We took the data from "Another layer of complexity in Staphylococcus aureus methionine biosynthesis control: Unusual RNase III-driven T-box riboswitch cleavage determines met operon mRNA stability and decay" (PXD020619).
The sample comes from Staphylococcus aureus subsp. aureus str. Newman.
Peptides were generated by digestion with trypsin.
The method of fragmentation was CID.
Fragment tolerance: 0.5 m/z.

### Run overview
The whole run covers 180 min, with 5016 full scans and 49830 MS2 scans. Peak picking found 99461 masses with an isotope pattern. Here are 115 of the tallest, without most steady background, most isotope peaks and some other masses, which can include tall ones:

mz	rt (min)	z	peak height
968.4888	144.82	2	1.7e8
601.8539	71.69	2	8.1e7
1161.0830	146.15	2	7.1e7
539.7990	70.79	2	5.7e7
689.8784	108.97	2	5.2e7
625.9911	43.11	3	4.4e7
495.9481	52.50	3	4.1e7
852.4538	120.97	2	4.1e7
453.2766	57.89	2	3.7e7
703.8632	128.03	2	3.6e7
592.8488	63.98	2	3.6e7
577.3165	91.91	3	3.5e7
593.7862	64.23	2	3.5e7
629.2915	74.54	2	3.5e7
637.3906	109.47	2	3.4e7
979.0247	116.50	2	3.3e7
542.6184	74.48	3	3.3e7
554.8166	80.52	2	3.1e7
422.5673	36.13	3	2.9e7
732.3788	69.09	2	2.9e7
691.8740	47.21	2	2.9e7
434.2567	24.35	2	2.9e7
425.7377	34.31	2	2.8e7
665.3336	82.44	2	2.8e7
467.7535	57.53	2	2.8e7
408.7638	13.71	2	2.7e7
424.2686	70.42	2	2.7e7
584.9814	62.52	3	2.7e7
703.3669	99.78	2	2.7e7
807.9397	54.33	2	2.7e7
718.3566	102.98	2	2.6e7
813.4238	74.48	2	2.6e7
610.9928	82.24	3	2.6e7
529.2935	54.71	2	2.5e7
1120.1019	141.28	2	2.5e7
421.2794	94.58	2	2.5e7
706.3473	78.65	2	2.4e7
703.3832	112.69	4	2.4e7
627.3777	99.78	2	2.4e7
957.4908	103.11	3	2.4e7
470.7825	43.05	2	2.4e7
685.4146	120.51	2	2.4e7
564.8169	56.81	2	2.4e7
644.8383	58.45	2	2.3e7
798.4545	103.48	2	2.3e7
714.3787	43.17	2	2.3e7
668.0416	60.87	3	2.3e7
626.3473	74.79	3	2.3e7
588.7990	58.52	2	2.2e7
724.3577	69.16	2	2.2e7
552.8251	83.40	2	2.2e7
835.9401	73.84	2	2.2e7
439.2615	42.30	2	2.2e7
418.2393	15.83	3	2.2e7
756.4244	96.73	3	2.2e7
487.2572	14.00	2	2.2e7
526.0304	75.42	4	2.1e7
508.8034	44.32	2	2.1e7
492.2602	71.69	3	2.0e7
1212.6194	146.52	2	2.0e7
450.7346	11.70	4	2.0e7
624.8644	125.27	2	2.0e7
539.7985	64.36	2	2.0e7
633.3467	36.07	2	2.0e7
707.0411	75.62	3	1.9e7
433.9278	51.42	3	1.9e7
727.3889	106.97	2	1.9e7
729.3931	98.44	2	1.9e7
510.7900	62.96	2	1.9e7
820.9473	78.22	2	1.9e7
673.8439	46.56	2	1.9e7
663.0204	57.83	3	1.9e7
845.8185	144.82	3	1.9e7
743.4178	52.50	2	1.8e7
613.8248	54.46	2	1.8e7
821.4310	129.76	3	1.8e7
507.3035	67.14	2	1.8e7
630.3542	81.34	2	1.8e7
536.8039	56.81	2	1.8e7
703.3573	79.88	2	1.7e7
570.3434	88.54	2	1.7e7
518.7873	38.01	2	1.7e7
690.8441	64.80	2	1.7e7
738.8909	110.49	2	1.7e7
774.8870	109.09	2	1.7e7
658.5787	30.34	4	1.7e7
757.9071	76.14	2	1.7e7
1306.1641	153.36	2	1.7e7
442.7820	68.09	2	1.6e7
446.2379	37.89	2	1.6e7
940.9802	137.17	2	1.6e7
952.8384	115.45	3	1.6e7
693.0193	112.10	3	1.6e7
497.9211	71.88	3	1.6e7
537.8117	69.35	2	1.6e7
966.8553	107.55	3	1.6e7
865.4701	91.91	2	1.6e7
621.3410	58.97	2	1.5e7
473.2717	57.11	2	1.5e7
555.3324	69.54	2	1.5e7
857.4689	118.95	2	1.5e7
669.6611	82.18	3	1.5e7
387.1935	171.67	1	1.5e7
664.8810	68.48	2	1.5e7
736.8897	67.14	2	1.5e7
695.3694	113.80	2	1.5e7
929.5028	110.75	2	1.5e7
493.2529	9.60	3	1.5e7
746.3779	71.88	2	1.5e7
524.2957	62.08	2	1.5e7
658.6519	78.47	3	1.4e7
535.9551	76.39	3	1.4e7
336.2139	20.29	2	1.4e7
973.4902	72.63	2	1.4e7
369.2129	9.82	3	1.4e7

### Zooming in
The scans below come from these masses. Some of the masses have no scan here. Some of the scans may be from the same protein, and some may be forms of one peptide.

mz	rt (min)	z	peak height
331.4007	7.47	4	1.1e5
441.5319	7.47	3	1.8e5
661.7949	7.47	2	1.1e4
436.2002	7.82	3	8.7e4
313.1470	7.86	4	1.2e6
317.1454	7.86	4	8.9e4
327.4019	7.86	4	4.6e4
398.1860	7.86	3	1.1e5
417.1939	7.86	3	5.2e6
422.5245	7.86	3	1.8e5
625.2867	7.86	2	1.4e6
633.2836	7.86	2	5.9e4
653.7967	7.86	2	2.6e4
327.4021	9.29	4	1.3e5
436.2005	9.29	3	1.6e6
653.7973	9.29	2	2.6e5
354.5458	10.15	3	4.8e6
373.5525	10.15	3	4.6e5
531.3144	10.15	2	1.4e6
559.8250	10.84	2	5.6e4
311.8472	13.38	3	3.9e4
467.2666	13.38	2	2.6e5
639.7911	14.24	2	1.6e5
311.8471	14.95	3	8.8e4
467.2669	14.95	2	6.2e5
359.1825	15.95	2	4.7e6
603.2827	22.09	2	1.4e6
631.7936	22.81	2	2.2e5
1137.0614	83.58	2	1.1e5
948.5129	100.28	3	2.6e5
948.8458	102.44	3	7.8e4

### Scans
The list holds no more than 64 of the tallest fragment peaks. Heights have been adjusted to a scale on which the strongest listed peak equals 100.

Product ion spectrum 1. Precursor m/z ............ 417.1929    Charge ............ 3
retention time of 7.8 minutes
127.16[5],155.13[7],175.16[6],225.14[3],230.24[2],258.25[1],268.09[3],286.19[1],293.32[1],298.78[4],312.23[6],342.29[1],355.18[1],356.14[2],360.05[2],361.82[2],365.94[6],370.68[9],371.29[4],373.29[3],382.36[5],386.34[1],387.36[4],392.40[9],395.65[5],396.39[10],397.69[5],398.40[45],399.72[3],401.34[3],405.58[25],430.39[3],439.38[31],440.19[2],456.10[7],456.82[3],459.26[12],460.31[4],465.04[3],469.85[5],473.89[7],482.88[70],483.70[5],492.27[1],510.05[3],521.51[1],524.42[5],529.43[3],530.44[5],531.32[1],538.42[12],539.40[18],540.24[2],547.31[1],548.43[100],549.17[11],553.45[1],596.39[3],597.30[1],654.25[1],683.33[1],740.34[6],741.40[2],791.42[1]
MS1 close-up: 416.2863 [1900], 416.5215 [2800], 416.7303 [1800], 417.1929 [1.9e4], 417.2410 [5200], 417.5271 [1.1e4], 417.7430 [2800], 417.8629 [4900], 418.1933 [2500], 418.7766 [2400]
Proposed peptide: GPMSHGSHFHR
Certainty: 99%
From: Large ribosomal subunit protein uL3 (rplC, A6QJ92)
Explained peaks:
mz,ion
175.16,y(1)+
312.23,y(2)+
459.26,y(3)+
596.39,y(4)+
298.78,y(4)++
683.33,y(5)+
740.34,y(6)+
370.68,y(6)++
439.38,y(7)++
482.88,y(8)++
548.43,y(9)++
398.40,y(10)+++
155.13,b(2)+
373.29,b(4)+
654.25,b(7)+
396.39,b(8)++
469.85,b(9)++
538.42,b(10)++
539.40,y(9)-H2O++
392.40,y(10)-H2O+++
549.17,b(6)-H2O+
127.16,a(2)+
460.31,y(3)+ isotope
597.30,y(4)+ isotope
741.40,y(6)+ isotope

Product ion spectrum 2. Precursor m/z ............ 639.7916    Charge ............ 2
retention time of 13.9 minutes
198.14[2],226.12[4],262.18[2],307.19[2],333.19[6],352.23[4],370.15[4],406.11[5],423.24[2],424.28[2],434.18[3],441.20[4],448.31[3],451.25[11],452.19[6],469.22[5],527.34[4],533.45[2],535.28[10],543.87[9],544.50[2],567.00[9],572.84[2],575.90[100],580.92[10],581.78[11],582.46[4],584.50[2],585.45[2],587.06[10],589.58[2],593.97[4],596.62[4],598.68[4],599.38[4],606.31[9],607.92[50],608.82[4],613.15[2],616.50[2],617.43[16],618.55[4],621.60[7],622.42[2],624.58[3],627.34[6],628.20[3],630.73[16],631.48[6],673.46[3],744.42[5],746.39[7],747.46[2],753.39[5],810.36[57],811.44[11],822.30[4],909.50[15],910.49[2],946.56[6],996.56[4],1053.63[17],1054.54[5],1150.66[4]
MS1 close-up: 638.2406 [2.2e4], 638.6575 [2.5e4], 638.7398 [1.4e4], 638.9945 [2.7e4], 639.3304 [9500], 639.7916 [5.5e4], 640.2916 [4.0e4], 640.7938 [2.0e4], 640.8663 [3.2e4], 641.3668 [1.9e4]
Proposed peptide: [Carbamidomethyl]-APGSVGM[Oxidation]ASDASR
Certainty: 80%
From: Large ribosomal subunit protein uL3 (rplC, A6QJ92), if the peptide is right
Explained peaks:
mz,ion
262.18,y(2)+
333.19,y(3)+
448.31,y(4)+
535.28,y(5)+
606.31,y(6)+
753.39,y(7)+
810.36,y(8)+
909.50,y(9)+
996.56,y(10)+
1053.63,y(11)+
527.34,y(11)++
1150.66,y(12)+
575.90,y(12)++
226.12,b(2)+
370.15,b(4)+
469.22,b(5)+
673.46,b(7)+
744.42,b(8)+
946.56,b(10)+
567.00,y(12)-H2O++
352.23,b(4)-H2O+
451.25,b(5)-H2O+
198.14,a(2)+
441.20,a(5)+
630.73,precursor-H2O++
811.44,y(8)+ isotope
910.49,y(9)+ isotope
1054.54,y(11)+ isotope

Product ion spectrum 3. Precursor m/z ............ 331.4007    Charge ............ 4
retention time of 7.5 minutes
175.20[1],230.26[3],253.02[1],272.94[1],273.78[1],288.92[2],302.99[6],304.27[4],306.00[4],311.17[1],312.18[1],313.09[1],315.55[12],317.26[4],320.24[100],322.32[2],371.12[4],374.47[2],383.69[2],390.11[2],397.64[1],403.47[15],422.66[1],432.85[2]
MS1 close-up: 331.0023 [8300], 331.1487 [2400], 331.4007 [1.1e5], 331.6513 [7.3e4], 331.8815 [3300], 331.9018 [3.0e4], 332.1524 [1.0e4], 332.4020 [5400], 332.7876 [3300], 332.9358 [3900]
Proposed peptide: [Carbamidomethyl]-GPM[Oxidation]SHGSHFHR
Certainty: 55%
Could also be: GPM[Oxidation]SH[Carbamidomethyl]GSHFHR 10%; GPM[Oxidation]SHGSH[Carbamidomethyl]FHR 5%
These differ only in where the modification sits.
From: Large ribosomal subunit protein uL3 (rplC, A6QJ92), if the peptide is right
Explained peaks for the leading candidate:
mz,ion
230.26,y(3)++
322.32,y(8)+++
403.47,y(10)+++
320.24,b(6)++

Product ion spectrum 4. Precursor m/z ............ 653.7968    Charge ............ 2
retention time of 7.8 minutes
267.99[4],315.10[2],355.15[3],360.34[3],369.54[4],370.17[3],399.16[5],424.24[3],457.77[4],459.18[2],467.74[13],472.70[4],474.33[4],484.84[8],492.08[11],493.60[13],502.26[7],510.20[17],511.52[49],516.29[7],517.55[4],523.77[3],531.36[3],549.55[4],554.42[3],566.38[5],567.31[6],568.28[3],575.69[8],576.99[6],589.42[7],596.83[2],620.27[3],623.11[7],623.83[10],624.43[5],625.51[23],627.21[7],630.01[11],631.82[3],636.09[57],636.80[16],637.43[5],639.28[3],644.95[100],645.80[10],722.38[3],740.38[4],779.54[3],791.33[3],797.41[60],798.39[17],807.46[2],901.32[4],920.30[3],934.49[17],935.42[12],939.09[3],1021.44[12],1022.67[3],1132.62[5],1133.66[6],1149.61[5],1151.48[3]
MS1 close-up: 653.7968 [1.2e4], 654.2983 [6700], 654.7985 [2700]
Compared with scan 1, this peptide measures about 57.02 Da heavier. Shifted by that mass, divided by the ion's charge: scan 1's y(3)+ to 516.29, y(5)+ to 740.38, y(6)+ to 797.41, y(7)++ to 467.74, y(8)++ to 511.52.
Proposed peptide: GPMSHGSHFH[Carbamidomethyl]R
Certainty: 90%
From: Large ribosomal subunit protein uL3 (rplC, A6QJ92)
Explained peaks:
mz,ion
516.29,y(3)+
740.38,y(5)+
797.41,y(6)+
934.49,y(7)+
467.74,y(7)++
1021.44,y(8)+
511.52,y(8)++
625.51,y(10)++
510.20,b(5)+
567.31,b(6)+
791.33,b(8)+
1132.62,b(10)+
722.38,y(5)-H2O+
355.15,b(4)-H2O+
492.08,b(5)-H2O+
644.95,precursor-H2O++
568.28,b(6)+ isotope
798.39,y(6)+ isotope
935.42,y(7)+ isotope

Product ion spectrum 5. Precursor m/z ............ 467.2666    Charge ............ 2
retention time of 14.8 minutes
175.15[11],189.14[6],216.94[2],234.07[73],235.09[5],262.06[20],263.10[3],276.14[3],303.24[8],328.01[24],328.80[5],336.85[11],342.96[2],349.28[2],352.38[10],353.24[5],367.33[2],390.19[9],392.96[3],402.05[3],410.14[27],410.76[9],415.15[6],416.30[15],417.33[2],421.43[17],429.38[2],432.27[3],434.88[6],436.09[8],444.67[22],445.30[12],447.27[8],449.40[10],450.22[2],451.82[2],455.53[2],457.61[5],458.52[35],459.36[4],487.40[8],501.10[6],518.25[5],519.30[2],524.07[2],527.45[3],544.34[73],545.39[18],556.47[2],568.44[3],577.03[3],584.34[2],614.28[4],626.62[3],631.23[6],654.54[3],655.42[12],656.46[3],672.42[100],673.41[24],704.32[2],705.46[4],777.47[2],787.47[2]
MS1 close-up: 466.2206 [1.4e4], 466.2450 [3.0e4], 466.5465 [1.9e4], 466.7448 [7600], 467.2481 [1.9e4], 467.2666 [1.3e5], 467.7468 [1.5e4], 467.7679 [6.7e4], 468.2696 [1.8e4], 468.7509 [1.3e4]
Proposed peptide: [Carbamidomethyl]-GFQGAIKR
Certainty: 85%
From: Large ribosomal subunit protein uL3 (rplC, A6QJ92)
Explained peaks:
mz,ion
175.15,y(1)+
303.24,y(2)+
416.30,y(3)+
487.40,y(4)+
544.34,y(5)+
672.42,y(6)+
336.85,y(6)++
262.06,b(2)+
390.19,b(3)+
447.27,b(4)+
518.25,b(5)+
655.42,y(6)-NH3+
614.28,b(6)-NH3+
234.07,a(2)+
458.52,precursor-H2O++
417.33,y(3)+ isotope
519.30,b(5)+ isotope
545.39,y(5)+ isotope
656.46,y(6)-NH3+ isotope
673.41,y(6)+ isotope

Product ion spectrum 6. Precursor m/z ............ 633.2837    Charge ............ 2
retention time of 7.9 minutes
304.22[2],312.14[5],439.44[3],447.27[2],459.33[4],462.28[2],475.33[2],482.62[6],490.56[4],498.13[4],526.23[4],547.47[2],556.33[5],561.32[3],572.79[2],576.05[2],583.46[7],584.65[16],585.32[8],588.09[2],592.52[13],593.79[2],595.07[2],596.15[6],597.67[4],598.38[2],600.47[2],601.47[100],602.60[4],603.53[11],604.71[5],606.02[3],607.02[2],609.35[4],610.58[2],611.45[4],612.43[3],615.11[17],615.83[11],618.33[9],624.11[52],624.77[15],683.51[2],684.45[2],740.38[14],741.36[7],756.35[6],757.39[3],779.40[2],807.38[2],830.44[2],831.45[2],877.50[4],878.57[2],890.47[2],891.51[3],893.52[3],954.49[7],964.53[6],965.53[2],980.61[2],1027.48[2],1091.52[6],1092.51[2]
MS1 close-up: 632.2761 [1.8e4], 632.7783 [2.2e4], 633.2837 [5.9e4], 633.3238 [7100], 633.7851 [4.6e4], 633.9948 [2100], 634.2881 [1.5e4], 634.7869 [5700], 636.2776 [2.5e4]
Compared with scan 1, this peptide measures about 16.00 Da heavier. Shared peaks include that scan's y(2)+, y(3)+ and y(6)+. Shifted by that mass, divided by the ion's charge: scan 1's y(9)++ to 556.33.
Proposed peptide: GPM[Oxidation]SHGSHFHR
Certainty: 99%
From: Large ribosomal subunit protein uL3 (rplC, A6QJ92)
Explained peaks:
mz,ion
312.14,y(2)+
459.33,y(3)+
740.38,y(6)+
877.50,y(7)+
964.53,y(8)+
556.33,y(9)++
526.23,b(5)+
807.38,b(8)+
954.49,b(9)+
1091.52,b(10)+
624.11,precursor-H2O++
741.36,y(6)+ isotope
878.57,y(7)+ isotope
965.53,y(8)+ isotope
1092.51,b(10)+ isotope

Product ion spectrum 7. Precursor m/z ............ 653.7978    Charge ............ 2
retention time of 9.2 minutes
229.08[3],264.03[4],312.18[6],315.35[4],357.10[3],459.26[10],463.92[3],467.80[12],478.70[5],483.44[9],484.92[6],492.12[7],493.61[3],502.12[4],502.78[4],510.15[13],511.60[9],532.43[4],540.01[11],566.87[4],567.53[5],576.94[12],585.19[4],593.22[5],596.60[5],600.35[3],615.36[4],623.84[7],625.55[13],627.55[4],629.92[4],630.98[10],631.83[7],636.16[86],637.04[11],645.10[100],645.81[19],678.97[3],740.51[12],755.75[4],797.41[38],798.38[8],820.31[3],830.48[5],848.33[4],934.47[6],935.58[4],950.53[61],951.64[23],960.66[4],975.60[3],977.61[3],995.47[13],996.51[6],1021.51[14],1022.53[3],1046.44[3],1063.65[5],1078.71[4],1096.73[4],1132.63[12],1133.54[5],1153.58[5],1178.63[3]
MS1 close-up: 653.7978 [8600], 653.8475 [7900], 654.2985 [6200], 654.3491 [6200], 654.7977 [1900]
The same precursor as scan 4. A modification may sit on another residue here, which would move the fragments between the two sites. Recurring here: that scan's b(10)+, y(5)+, y(6)+, y(7)+, y(7)++, y(8)+, y(8)++ and y(10)++.
Proposed peptide: GPMSHGSH[Carbamidomethyl]FHR
Certainty: 65%
From: Large ribosomal subunit protein uL3 (rplC, A6QJ92), if the peptide is right
Explained peaks:
mz,ion
312.18,y(2)+
459.26,y(3)+
740.51,y(5)+
797.41,y(6)+
934.47,y(7)+
467.80,y(7)++
1021.51,y(8)+
511.60,y(8)++
576.94,y(9)++
625.55,y(10)++
510.15,b(5)+
848.33,b(8)+
995.47,b(9)+
1132.63,b(10)+
645.10,precursor-H2O++
798.38,y(6)+ isotope
935.58,y(7)+ isotope
996.51,b(9)+ isotope
1022.53,y(8)+ isotope
1133.54,b(10)+ isotope

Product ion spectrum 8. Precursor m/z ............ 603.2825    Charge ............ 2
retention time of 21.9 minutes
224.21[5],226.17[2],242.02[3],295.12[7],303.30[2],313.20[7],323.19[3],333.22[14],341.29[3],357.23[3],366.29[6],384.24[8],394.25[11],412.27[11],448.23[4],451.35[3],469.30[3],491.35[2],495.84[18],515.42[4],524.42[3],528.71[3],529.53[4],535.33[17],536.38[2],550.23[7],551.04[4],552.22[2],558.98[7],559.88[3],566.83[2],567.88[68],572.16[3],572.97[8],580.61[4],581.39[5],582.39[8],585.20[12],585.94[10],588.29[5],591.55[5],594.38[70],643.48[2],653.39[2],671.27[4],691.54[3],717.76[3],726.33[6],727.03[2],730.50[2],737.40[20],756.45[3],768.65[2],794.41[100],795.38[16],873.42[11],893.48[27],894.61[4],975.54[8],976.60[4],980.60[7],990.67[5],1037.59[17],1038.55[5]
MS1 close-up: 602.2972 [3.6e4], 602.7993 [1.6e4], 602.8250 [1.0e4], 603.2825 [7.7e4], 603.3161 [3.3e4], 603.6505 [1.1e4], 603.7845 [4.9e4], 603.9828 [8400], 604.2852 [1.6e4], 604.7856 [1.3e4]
Proposed peptide: APGSVGMASDASR
Certainty: 99%
From: Large ribosomal subunit protein uL3 (rplC, A6QJ92)
Explained peaks:
mz,ion
333.22,y(3)+
448.23,y(4)+
535.33,y(5)+
737.40,y(7)+
794.41,y(8)+
893.48,y(9)+
980.60,y(10)+
1037.59,y(11)+
567.88,y(12)++
226.17,b(3)+
313.20,b(4)+
412.27,b(5)+
469.30,b(6)+
873.42,b(10)+
588.29,y(6)-H2O+
295.12,b(4)-H2O+
394.25,b(5)-H2O+
451.35,b(6)-H2O+
582.39,b(7)-H2O+
653.39,b(8)-H2O+
384.24,a(5)+
594.38,precursor-H2O++
536.38,y(5)+ isotope
795.38,y(8)+ isotope
894.61,y(9)+ isotope
1038.55,y(11)+ isotope

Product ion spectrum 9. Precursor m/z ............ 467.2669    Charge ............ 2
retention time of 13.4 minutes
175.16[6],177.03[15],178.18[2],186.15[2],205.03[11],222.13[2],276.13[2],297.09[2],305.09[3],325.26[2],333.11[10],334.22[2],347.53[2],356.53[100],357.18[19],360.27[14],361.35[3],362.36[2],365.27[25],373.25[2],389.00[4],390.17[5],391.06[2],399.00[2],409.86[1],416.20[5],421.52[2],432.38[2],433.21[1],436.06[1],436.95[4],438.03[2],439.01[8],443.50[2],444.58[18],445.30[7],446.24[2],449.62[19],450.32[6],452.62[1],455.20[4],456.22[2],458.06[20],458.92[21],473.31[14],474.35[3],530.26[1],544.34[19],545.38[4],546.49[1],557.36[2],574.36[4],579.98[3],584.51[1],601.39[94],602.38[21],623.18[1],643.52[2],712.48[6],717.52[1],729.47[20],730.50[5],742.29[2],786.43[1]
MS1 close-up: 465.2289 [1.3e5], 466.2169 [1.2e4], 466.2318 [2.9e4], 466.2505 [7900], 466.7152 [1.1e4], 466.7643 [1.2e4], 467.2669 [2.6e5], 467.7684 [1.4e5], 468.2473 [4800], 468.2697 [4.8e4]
Proposed peptide: GFQGAIK[Carbamidomethyl]R
Certainty: 90%
From: Large ribosomal subunit protein uL3 (rplC, A6QJ92)
Explained peaks:
mz,ion
175.16,y(1)+
360.27,y(2)+
473.31,y(3)+
544.34,y(4)+
601.39,y(5)+
729.47,y(6)+
365.27,y(6)++
205.03,b(2)+
333.11,b(3)+
390.17,b(4)+
574.36,b(6)+
712.48,y(6)-NH3+
373.25,b(4)-NH3+
557.36,b(6)-NH3+
177.03,a(2)+
305.09,a(3)+
458.06,precursor-H2O++
361.35,y(2)+ isotope
474.35,y(3)+ isotope
545.38,y(4)+ isotope
602.38,y(5)+ isotope
730.50,y(6)+ isotope

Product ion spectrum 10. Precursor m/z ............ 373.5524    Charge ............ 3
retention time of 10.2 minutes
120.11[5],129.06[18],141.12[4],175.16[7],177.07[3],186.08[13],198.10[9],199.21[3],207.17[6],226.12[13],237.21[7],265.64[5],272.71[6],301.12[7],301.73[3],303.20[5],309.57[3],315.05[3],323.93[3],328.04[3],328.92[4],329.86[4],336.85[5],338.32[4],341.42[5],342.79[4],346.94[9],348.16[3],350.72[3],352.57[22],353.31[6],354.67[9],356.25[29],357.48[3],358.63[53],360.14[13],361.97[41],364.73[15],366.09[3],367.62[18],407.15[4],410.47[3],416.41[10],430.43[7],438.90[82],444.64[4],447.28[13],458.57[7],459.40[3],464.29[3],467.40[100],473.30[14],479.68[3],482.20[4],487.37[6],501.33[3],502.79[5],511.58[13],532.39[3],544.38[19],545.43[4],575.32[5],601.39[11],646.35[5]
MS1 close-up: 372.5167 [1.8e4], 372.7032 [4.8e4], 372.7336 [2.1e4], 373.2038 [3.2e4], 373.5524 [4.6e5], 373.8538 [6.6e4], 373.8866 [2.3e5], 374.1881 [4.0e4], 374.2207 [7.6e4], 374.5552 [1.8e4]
Proposed peptide: GKGFQGAIK[Carbamidomethyl]R
Certainty: 40%
Could also be: [Carbamidomethyl]-GKGFQGAIKR 30%
These differ only in where the modification sits.
From: Large ribosomal subunit protein uL3 (rplC, A6QJ92), if the peptide is right
Explained peaks for the leading candidate:
mz,ion
175.16,y(1)+
360.14,y(2)+
473.30,y(3)+
544.38,y(4)+
601.39,y(5)+
438.90,y(7)++
467.40,y(8)++
354.67,y(9)+++
186.08,b(2)+
575.32,b(6)+
646.35,b(7)+
226.12,b(3)-NH3+
367.62,precursor-H2O+++
120.11,immonium F
545.43,y(4)+ isotope

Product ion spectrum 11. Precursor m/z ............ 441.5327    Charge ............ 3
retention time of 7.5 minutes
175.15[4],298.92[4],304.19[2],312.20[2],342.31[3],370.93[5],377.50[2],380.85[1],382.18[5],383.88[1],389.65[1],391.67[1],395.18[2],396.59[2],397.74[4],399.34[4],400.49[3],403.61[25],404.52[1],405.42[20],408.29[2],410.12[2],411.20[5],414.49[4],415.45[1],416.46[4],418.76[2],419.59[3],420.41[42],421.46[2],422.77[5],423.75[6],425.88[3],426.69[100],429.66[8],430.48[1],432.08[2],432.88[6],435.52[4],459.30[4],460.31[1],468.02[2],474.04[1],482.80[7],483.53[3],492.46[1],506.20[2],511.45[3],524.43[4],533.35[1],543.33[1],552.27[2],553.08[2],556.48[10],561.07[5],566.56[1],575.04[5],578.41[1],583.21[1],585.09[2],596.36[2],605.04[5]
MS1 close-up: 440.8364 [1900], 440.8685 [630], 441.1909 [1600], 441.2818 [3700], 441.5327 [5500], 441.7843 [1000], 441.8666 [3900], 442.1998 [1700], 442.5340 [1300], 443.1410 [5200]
Compared with scan 6, the neutral mass is about 57.02 Da heavier. The peaks in common include that scan's y(2)+, y(3)+ and y(9)++.
Proposed peptide: [Carbamidomethyl]-GPM[Oxidation]SHGSHFHR
Certainty: 65%
Could also be: GPM[Oxidation]SH[Carbamidomethyl]GSHFHR 5%
These differ only in where the modification sits.
From: Large ribosomal subunit protein uL3 (rplC, A6QJ92), if the peptide is right
Explained peaks for the leading candidate:
mz,ion
175.15,y(1)+
312.20,y(2)+
459.30,y(3)+
556.48,y(9)++
403.61,y(10)+++
460.31,y(3)+ isotope

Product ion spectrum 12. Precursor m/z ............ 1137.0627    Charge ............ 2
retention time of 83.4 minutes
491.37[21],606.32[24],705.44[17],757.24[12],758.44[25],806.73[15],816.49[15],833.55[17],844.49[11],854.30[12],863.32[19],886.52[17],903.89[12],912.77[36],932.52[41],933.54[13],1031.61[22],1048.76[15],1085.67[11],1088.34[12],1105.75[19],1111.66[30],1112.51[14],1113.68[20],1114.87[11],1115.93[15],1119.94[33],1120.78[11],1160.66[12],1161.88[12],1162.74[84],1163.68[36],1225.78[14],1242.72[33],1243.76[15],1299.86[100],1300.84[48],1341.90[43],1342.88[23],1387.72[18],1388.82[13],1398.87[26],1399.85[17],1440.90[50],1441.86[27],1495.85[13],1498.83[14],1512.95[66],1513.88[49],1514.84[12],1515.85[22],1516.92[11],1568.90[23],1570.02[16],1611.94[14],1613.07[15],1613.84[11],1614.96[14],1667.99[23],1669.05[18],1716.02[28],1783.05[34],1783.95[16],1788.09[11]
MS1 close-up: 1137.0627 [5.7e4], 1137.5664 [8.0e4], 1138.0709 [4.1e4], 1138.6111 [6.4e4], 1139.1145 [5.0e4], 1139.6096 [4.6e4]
Proposed peptide: M[Oxidation]GGNT[Dehydrated]VTVQNLEVVQVDTENK
Certainty: 70%
Could also be: M[Oxidation]GGNTVT[Dehydrated]VQNLEVVQVDTENK 10%
These differ only in where the modification sits.
From: Large ribosomal subunit protein uL3 (rplC, A6QJ92)
Explained peaks for the leading candidate:
mz,ion
491.37,y(4)+
606.32,y(5)+
705.44,y(6)+
833.55,y(7)+
932.52,y(8)+
1031.61,y(9)+
1160.66,y(10)+
1387.72,y(12)+
1515.85,y(13)+
1614.96,y(14)+
1716.02,y(15)+
758.44,b(8)+
886.52,b(9)+
1113.68,b(11)+
1242.72,b(12)+
1341.90,b(13)+
1440.90,b(14)+
1568.90,b(15)+
1667.99,b(16)+
1783.05,b(17)+
816.49,y(7)-NH3+
1498.83,y(13)-NH3+
1085.67,a(11)+
933.54,y(8)+ isotope
1114.87,b(11)+ isotope
1243.76,b(12)+ isotope
1342.88,b(13)+ isotope
1388.82,y(12)+ isotope
1441.86,b(14)+ isotope
1516.92,y(13)+ isotope
1570.02,b(15)+ isotope
1669.05,b(16)+ isotope
1783.95,b(17)+ isotope

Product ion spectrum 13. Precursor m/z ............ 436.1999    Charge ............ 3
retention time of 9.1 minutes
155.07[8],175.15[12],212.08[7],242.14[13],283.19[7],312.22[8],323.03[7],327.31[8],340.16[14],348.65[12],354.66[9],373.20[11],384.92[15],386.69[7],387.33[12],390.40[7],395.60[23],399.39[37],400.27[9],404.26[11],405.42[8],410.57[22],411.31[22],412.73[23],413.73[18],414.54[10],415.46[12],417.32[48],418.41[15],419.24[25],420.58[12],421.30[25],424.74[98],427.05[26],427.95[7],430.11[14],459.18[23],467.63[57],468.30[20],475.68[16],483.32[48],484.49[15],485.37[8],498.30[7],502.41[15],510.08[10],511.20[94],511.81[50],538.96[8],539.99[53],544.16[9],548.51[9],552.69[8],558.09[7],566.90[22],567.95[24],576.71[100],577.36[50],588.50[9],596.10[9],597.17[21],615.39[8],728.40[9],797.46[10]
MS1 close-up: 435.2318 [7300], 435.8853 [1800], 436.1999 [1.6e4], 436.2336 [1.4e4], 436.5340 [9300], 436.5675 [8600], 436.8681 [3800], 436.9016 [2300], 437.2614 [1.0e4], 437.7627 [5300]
The same neutral mass as scan 4, in a different charge state. A modification may sit on another residue here, which would move the fragments between the two sites. Shared peaks include scan 4's b(5)+, y(6)+, y(7)++ and y(8)++.
Proposed peptide: GPMSHGSH[Carbamidomethyl]FHR
Certainty: 70%
From: Large ribosomal subunit protein uL3 (rplC, A6QJ92), if the peptide is right
Explained peaks:
mz,ion
175.15,y(1)+
312.22,y(2)+
459.18,y(3)+
797.46,y(6)+
399.39,y(6)++
467.63,y(7)++
511.20,y(8)++
576.71,y(9)++
417.32,y(10)+++
155.07,b(2)+
373.20,b(4)+
510.08,b(5)+
424.74,b(8)++
498.30,b(9)++
566.90,b(10)++
390.40,y(6)-H2O++

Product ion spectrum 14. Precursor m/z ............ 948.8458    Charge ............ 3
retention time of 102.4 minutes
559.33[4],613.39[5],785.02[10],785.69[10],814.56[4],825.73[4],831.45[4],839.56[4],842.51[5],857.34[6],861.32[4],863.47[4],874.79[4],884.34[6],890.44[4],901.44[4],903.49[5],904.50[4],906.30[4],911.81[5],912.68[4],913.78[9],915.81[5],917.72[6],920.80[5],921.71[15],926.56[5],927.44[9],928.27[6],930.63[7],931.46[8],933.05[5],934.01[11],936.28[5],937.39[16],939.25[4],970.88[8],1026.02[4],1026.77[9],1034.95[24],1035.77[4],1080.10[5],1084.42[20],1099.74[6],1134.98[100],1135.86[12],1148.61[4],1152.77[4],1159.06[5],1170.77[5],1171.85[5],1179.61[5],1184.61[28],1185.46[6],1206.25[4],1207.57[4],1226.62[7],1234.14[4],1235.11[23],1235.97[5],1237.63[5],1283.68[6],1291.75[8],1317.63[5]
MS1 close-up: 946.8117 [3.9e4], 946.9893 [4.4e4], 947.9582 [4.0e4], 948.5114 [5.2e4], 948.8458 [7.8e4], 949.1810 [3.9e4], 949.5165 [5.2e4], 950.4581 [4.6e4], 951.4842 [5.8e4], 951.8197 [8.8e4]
Proposed peptide: M[Oxidation]GGNTVTVQNLEVVQVDTEN[Deamidated]KVILVK
Certainty: 40%
Could also be: M[Oxidation]GGNTVTVQNLEVVQVDTENKVILVK isolated at M+1 20%; M[Oxidation]GGNTVTVQN[Deamidated]LEVVQVDTENKVILVK 20%; M[Oxidation]GGNTVTVQNLEVVQ[Deamidated]VDTENKVILVK 5%
The extra dalton could be deamidation or an isotope peak.
From: Large ribosomal subunit protein uL3 (rplC, A6QJ92)
Explained peaks for the leading candidate:
mz,ion
814.56,y(7)+
970.88,y(17)++
1034.95,y(18)++
1084.42,y(19)++
1134.98,y(20)++
1184.61,y(21)++
785.02,b(15)-H2O++

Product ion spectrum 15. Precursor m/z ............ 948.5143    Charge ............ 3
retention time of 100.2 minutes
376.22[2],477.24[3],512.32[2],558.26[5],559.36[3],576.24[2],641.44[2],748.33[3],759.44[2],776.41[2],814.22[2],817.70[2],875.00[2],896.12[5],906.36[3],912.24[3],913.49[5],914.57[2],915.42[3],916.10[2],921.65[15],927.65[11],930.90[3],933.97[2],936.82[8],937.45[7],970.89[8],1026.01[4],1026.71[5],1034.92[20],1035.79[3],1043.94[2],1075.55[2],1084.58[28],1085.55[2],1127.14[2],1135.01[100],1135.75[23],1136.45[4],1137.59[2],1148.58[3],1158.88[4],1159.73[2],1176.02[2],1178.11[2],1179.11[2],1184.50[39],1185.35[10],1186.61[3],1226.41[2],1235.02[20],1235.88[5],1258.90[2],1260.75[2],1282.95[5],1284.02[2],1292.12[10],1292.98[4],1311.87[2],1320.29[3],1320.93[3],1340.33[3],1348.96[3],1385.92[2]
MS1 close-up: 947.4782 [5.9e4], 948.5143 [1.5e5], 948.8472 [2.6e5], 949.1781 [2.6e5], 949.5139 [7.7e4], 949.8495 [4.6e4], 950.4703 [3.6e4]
Proposed peptide: M[Oxidation]GGNTVTVQNLEVVQVDTENKVILVK
Certainty: 99%
From: Large ribosomal subunit protein uL3 (rplC, A6QJ92)
Explained peaks:
mz,ion
1385.92,y(12)+
913.49,y(16)++
970.89,y(17)++
1034.92,y(18)++
1084.58,y(19)++
1135.01,y(20)++
1184.50,y(21)++
1235.02,y(22)++
1292.12,y(23)++
1320.29,y(24)++
477.24,b(5)+
576.24,b(6)+
776.41,b(8)+
1186.61,b(22)++
558.26,b(6)-H2O+

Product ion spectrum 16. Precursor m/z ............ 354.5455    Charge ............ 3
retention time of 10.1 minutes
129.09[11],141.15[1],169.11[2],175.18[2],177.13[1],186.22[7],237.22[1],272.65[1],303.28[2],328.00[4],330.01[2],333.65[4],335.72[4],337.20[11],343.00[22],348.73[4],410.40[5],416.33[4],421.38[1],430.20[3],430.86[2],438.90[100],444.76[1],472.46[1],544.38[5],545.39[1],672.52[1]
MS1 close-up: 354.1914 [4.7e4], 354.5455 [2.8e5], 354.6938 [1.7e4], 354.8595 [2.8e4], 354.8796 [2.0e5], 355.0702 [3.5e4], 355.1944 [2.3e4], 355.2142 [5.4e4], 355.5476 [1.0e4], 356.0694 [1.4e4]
Compared with scan 5, this peptide measures about 128.10 Da heavier. Shared peaks include that scan's y(3)+, y(5)+ and y(6)++.
Proposed peptide: GKGFQGAIKR
Certainty: 99%
From: Large ribosomal subunit protein uL3 (rplC, A6QJ92)
Explained peaks:
mz,ion
416.33,y(3)+
544.38,y(5)+
337.20,y(6)++
410.40,y(7)++
438.90,y(8)++
335.72,y(9)+++
186.22,b(2)+
348.73,precursor-H2O+++
545.39,y(5)+ isotope

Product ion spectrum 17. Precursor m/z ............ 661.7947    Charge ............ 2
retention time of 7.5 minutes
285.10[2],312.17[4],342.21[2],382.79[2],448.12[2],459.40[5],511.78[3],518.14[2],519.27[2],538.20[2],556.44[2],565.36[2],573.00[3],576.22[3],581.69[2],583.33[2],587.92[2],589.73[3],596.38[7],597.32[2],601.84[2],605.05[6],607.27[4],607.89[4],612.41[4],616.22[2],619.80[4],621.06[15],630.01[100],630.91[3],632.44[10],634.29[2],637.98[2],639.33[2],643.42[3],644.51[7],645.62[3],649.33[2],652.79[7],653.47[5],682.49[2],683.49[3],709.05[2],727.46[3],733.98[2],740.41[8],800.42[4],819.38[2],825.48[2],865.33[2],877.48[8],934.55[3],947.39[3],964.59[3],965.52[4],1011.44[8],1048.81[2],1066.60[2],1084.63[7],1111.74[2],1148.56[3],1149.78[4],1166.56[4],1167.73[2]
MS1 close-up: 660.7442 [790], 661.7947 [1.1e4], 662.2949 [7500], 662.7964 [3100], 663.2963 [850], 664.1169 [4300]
Against scan 6, this peptide measures about 57.02 Da heavier. The peaks in common include scan 6's y(2)+, y(3)+, y(6)+, y(7)+ and y(8)+. Shifted by that mass: that scan's b(5)+ to 583.33, b(9)+ to 1011.44, b(10)+ to 1148.56.
Proposed peptide: [Carbamidomethyl]-GPM[Oxidation]SHGSHFHR
Certainty: 85%
From: Large ribosomal subunit protein uL3 (rplC, A6QJ92)
Explained peaks:
mz,ion
312.17,y(2)+
459.40,y(3)+
596.38,y(4)+
683.49,y(5)+
740.41,y(6)+
877.48,y(7)+
964.59,y(8)+
583.33,b(5)+
727.46,b(7)+
1011.44,b(9)+
1148.56,b(10)+
565.36,b(5)-H2O+
597.32,y(4)+ isotope

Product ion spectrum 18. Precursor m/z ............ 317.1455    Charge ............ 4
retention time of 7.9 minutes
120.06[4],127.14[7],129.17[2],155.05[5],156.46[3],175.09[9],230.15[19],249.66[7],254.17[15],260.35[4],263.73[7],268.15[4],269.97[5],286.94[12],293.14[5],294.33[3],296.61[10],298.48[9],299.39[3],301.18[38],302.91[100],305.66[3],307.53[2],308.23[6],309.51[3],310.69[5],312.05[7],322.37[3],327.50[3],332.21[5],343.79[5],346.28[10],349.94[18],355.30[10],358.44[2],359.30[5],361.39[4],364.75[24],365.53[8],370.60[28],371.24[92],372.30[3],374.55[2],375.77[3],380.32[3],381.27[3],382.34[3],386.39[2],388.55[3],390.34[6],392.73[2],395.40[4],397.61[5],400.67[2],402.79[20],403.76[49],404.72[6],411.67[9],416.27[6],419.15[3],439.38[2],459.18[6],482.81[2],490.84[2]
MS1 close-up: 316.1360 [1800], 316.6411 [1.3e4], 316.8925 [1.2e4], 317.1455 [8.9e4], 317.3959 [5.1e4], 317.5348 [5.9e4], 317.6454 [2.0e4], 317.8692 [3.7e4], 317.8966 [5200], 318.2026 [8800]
Against scan 1, the neutral mass is about 16.00 Da heavier. Shared peaks include that scan's b(2)+, y(1)+, y(2)+, y(3)+ and y(6)++. Moved by the same mass, divided by the ion's charge: that scan's y(10)+++ to 403.76.
Proposed peptide: GPM[Oxidation]SHGSHFHR
Certainty: 99%
From: Large ribosomal subunit protein uL3 (rplC, A6QJ92)
Explained peaks:
mz,ion
175.09,y(1)+
312.05,y(2)+
459.18,y(3)+
230.15,y(3)++
370.60,y(6)++
403.76,y(10)+++
155.05,b(2)+
364.75,b(10)+++
120.06,immonium F

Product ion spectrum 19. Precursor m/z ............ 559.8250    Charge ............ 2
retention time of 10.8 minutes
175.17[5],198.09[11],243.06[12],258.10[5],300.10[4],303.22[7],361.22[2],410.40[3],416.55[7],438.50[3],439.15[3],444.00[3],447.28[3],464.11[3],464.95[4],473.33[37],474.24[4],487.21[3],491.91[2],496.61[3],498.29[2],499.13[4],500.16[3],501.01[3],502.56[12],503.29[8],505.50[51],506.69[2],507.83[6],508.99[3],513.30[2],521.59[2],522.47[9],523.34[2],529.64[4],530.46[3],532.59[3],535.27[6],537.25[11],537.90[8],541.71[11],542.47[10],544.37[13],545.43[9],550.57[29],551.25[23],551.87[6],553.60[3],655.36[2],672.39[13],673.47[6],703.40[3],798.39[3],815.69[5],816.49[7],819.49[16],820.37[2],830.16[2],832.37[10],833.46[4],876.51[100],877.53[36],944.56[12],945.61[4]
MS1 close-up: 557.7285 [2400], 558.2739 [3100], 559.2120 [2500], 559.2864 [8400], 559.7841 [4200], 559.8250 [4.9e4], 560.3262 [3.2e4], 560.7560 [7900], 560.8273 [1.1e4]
Compared with scan 5, this peptide measures about 185.12 Da heavier. The peaks in common include scan 5's y(1)+, y(2)+, y(5)+ and y(6)+. Shifted by that mass: that scan's b(2)+ to 447.28 (b(4)+ here), b(5)+ to 703.40 (b(7)+ here).
Proposed peptide: [Carbamidomethyl]-GKGFQGAIKR
Certainty: 80%
Could also be: GK[Carbamidomethyl]GFQGAIKR 5%
These differ only in where the modification sits.
From: Large ribosomal subunit protein uL3 (rplC, A6QJ92)
Explained peaks for the leading candidate:
mz,ion
175.17,y(1)+
303.22,y(2)+
544.37,y(5)+
672.39,y(6)+
819.49,y(7)+
876.51,y(8)+
503.29,y(9)++
243.06,b(2)+
300.10,b(3)+
447.28,b(4)+
703.40,b(7)+
816.49,b(8)+
944.56,b(9)+
655.36,y(6)-NH3+
798.39,b(8)-H2O+
673.47,y(6)+ isotope
820.37,y(7)+ isotope
877.53,y(8)+ isotope
945.61,b(9)+ isotope

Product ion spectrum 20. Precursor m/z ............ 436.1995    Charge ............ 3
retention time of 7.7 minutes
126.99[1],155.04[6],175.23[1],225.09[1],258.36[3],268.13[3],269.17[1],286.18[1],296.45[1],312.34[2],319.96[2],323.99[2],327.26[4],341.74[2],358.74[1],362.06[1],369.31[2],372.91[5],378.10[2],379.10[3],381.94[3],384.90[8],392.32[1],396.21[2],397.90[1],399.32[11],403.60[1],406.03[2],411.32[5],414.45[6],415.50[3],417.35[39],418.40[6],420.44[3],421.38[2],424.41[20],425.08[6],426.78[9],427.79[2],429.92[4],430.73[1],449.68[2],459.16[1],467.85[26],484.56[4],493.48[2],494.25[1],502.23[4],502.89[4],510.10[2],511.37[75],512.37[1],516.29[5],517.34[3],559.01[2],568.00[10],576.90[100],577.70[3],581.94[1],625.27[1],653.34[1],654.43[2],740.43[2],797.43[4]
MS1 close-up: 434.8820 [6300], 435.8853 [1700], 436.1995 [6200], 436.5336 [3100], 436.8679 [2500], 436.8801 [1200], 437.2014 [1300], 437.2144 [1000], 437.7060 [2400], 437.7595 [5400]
Same neutral mass as scan 4, at another charge and at about the same time. The peaks in common include scan 4's b(5)+, y(3)+, y(6)+, y(7)++ and y(8)++.
Proposed peptide: GPMSHGSHFH[Carbamidomethyl]R
Certainty: 60%
Could also be: GPMSHGSH[Carbamidomethyl]FHR 10%
These differ only in where the modification sits.
From: Large ribosomal subunit protein uL3 (rplC, A6QJ92), if the peptide is right
Explained peaks for the leading candidate:
mz,ion
516.29,y(3)+
797.43,y(6)+
399.32,y(6)++
467.85,y(7)++
511.37,y(8)++
576.90,y(9)++
384.90,y(9)+++
417.35,y(10)+++
155.04,b(2)+
510.10,b(5)+
396.21,b(8)++
568.00,y(9)-H2O++
268.13,b(3)-H2O+

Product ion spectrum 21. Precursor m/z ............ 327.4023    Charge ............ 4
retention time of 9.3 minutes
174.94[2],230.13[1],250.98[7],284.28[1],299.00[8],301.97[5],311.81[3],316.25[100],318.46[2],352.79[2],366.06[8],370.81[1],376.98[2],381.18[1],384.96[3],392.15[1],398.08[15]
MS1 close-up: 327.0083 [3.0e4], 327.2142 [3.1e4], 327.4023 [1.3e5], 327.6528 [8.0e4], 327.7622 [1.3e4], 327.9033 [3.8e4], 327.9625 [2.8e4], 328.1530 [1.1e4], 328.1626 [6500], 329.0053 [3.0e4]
Proposed peptide: [Carbamidomethyl]-GPMSHGSHFHR
Certainty: 30%
Could also be: GPMSH[Carbamidomethyl]GSHFHR 5%
These differ only in where the modification sits.
From: Large ribosomal subunit protein uL3 (rplC, A6QJ92), if the peptide is right
Explained peaks for the leading candidate:
mz,ion
174.94,y(1)+
299.00,y(4)++
366.06,y(9)+++
316.25,y(8)-H2O+++

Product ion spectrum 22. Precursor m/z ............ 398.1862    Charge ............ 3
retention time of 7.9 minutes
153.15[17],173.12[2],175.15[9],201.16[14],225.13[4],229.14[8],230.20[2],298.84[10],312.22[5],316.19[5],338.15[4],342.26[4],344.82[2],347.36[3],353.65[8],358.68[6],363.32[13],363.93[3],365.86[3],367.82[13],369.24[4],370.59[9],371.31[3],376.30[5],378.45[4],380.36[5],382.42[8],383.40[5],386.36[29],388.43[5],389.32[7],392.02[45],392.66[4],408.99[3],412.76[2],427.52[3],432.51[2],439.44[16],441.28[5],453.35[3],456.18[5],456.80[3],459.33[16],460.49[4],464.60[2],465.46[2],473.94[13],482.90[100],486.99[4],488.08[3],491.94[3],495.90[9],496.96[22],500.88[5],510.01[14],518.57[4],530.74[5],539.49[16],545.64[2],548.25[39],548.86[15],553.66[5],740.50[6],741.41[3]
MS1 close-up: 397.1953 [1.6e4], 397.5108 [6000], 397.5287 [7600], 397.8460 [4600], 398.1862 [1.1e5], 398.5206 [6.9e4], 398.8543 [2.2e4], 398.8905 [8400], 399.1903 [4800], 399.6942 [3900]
Against scan 1, this peptide measures about 57.02 Da lighter. The two peak together, so the shorter may have broken off the longer in the ion source. Shared peaks include that scan's y(1)+, y(2)+, y(3)+, y(4)++, y(6)++, y(7)++, y(8)++ and y(9)++. Moved by the same mass, divided by the ion's charge: scan 1's b(4)+ to 316.19 (b(3)+ here), b(8)++ to 367.82 (b(7)++ here), b(10)++ to 510.01 (b(9)++ here).
Proposed peptide: PMSHGSHFHR
Certainty: 99%
From: Large ribosomal subunit protein uL3 (rplC, A6QJ92)
Explained peaks:
mz,ion
175.15,y(1)+
312.22,y(2)+
459.33,y(3)+
298.84,y(4)++
342.26,y(5)++
370.59,y(6)++
439.44,y(7)++
482.90,y(8)++
548.25,y(9)++
229.14,b(2)+
316.19,b(3)+
367.82,b(7)++
510.01,b(9)++
473.94,y(8)-H2O++
539.49,y(9)-H2O++
201.16,a(2)+
392.02,precursor-H2O+++
460.49,y(3)+ isotope

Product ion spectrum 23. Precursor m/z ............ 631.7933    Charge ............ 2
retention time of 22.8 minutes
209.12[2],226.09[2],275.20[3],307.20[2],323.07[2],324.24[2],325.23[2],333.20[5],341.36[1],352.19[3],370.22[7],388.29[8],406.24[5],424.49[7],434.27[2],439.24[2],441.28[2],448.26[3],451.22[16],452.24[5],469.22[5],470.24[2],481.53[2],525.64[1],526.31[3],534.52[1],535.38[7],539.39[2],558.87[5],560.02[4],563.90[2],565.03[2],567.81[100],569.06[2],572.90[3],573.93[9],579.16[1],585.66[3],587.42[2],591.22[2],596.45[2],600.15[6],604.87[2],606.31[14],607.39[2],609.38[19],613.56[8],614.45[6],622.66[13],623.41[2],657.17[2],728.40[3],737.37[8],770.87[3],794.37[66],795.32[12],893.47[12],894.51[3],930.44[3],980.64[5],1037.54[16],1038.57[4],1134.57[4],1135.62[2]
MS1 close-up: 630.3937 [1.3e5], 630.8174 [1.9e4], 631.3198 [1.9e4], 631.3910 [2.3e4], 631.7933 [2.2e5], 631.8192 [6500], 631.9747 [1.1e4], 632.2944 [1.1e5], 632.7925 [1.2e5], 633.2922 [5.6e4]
Compared with scan 8, this peptide measures about 57.02 Da heavier. Recurring here: scan 8's y(3)+, y(4)+, y(5)+, y(7)+, y(8)+, y(9)+, y(11)+ and y(12)++. Moved by the same mass: scan 8's b(4)+ to 370.22, b(5)+ to 469.22, b(6)+ to 526.31, b(10)+ to 930.44.
Proposed peptide: [Carbamidomethyl]-APGSVGMASDASR
Certainty: 85%
From: Large ribosomal subunit protein uL3 (rplC, A6QJ92)
Explained peaks:
mz,ion
333.20,y(3)+
448.26,y(4)+
535.38,y(5)+
606.31,y(6)+
737.37,y(7)+
794.37,y(8)+
893.47,y(9)+
1037.54,y(11)+
1134.57,y(12)+
567.81,y(12)++
370.22,b(4)+
469.22,b(5)+
526.31,b(6)+
728.40,b(8)+
930.44,b(10)+
352.19,b(4)-H2O+
451.22,b(5)-H2O+
441.28,a(5)+
622.66,precursor-H2O++
470.24,b(5)+ isotope
607.39,y(6)+ isotope
795.32,y(8)+ isotope
894.51,y(9)+ isotope
1038.57,y(11)+ isotope
1135.62,y(12)+ isotope

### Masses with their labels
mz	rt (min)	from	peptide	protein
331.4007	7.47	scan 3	[Carbamidomethyl]-GPM[Oxidation]SHGSHFHR (uncertain)	rplC, if the peptide is right
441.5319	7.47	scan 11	[Carbamidomethyl]-GPM[Oxidation]SHGSHFHR (uncertain)	rplC, if the peptide is right
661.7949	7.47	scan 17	[Carbamidomethyl]-GPM[Oxidation]SHGSHFHR	rplC
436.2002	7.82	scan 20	GPMSHGSHFH[Carbamidomethyl]R (uncertain)	rplC, if the peptide is right
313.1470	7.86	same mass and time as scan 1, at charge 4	GPMSHGSHFHR	rplC
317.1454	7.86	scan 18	GPM[Oxidation]SHGSHFHR	rplC
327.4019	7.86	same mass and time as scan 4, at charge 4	GPMSHGSHFH[Carbamidomethyl]R	rplC
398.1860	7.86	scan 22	PMSHGSHFHR	rplC
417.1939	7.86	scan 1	GPMSHGSHFHR	rplC
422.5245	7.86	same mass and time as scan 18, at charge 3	GPM[Oxidation]SHGSHFHR	rplC
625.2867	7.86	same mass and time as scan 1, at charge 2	GPMSHGSHFHR	rplC
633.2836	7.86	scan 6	GPM[Oxidation]SHGSHFHR	rplC
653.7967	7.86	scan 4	GPMSHGSHFH[Carbamidomethyl]R	rplC
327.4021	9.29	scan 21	[Carbamidomethyl]-GPMSHGSHFHR (only a guess)	rplC, if the peptide is right
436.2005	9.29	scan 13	GPMSHGSH[Carbamidomethyl]FHR (uncertain)	rplC, if the peptide is right
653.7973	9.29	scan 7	GPMSHGSH[Carbamidomethyl]FHR (uncertain)	rplC, if the peptide is right
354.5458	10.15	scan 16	GKGFQGAIKR	rplC
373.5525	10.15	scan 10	GKGFQGAIK[Carbamidomethyl]R (only a guess)	rplC, if the peptide is right
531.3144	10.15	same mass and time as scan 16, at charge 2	GKGFQGAIKR	rplC
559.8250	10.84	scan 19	[Carbamidomethyl]-GKGFQGAIKR (site uncertain)	rplC
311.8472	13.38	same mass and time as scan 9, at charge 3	GFQGAIK[Carbamidomethyl]R	rplC
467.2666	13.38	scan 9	GFQGAIK[Carbamidomethyl]R	rplC
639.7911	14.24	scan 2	[Carbamidomethyl]-APGSVGM[Oxidation]ASDASR (uncertain)	rplC, if the peptide is right
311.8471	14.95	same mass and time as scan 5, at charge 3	[Carbamidomethyl]-GFQGAIKR	rplC
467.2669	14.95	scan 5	[Carbamidomethyl]-GFQGAIKR	rplC
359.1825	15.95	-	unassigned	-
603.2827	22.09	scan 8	APGSVGMASDASR	rplC
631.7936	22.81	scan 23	[Carbamidomethyl]-APGSVGMASDASR	rplC
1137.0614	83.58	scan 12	M[Oxidation]GGNT[Dehydrated]VTVQNLEVVQVDTENK (site uncertain)	rplC
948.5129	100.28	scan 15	M[Oxidation]GGNTVTVQNLEVVQVDTENKVILVK	rplC
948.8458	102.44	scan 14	M[Oxidation]GGNTVTVQNLEVVQVDTEN[Deamidated]KVILVK (uncertain)	rplC

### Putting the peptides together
- Scans 1, 4, 5, 6, 8, 9, 12, 14, 15, 16, 17, 18, 19, 22 and 23: 7 peptides of Large ribosomal subunit protein uL3 (rplC, A6QJ92). These scans cover residues 124-133, 139-162 and 173-198 of its 220 residues. Scans 2, 3, 7, 10, 11, 13, 20 and 21 may belong here too.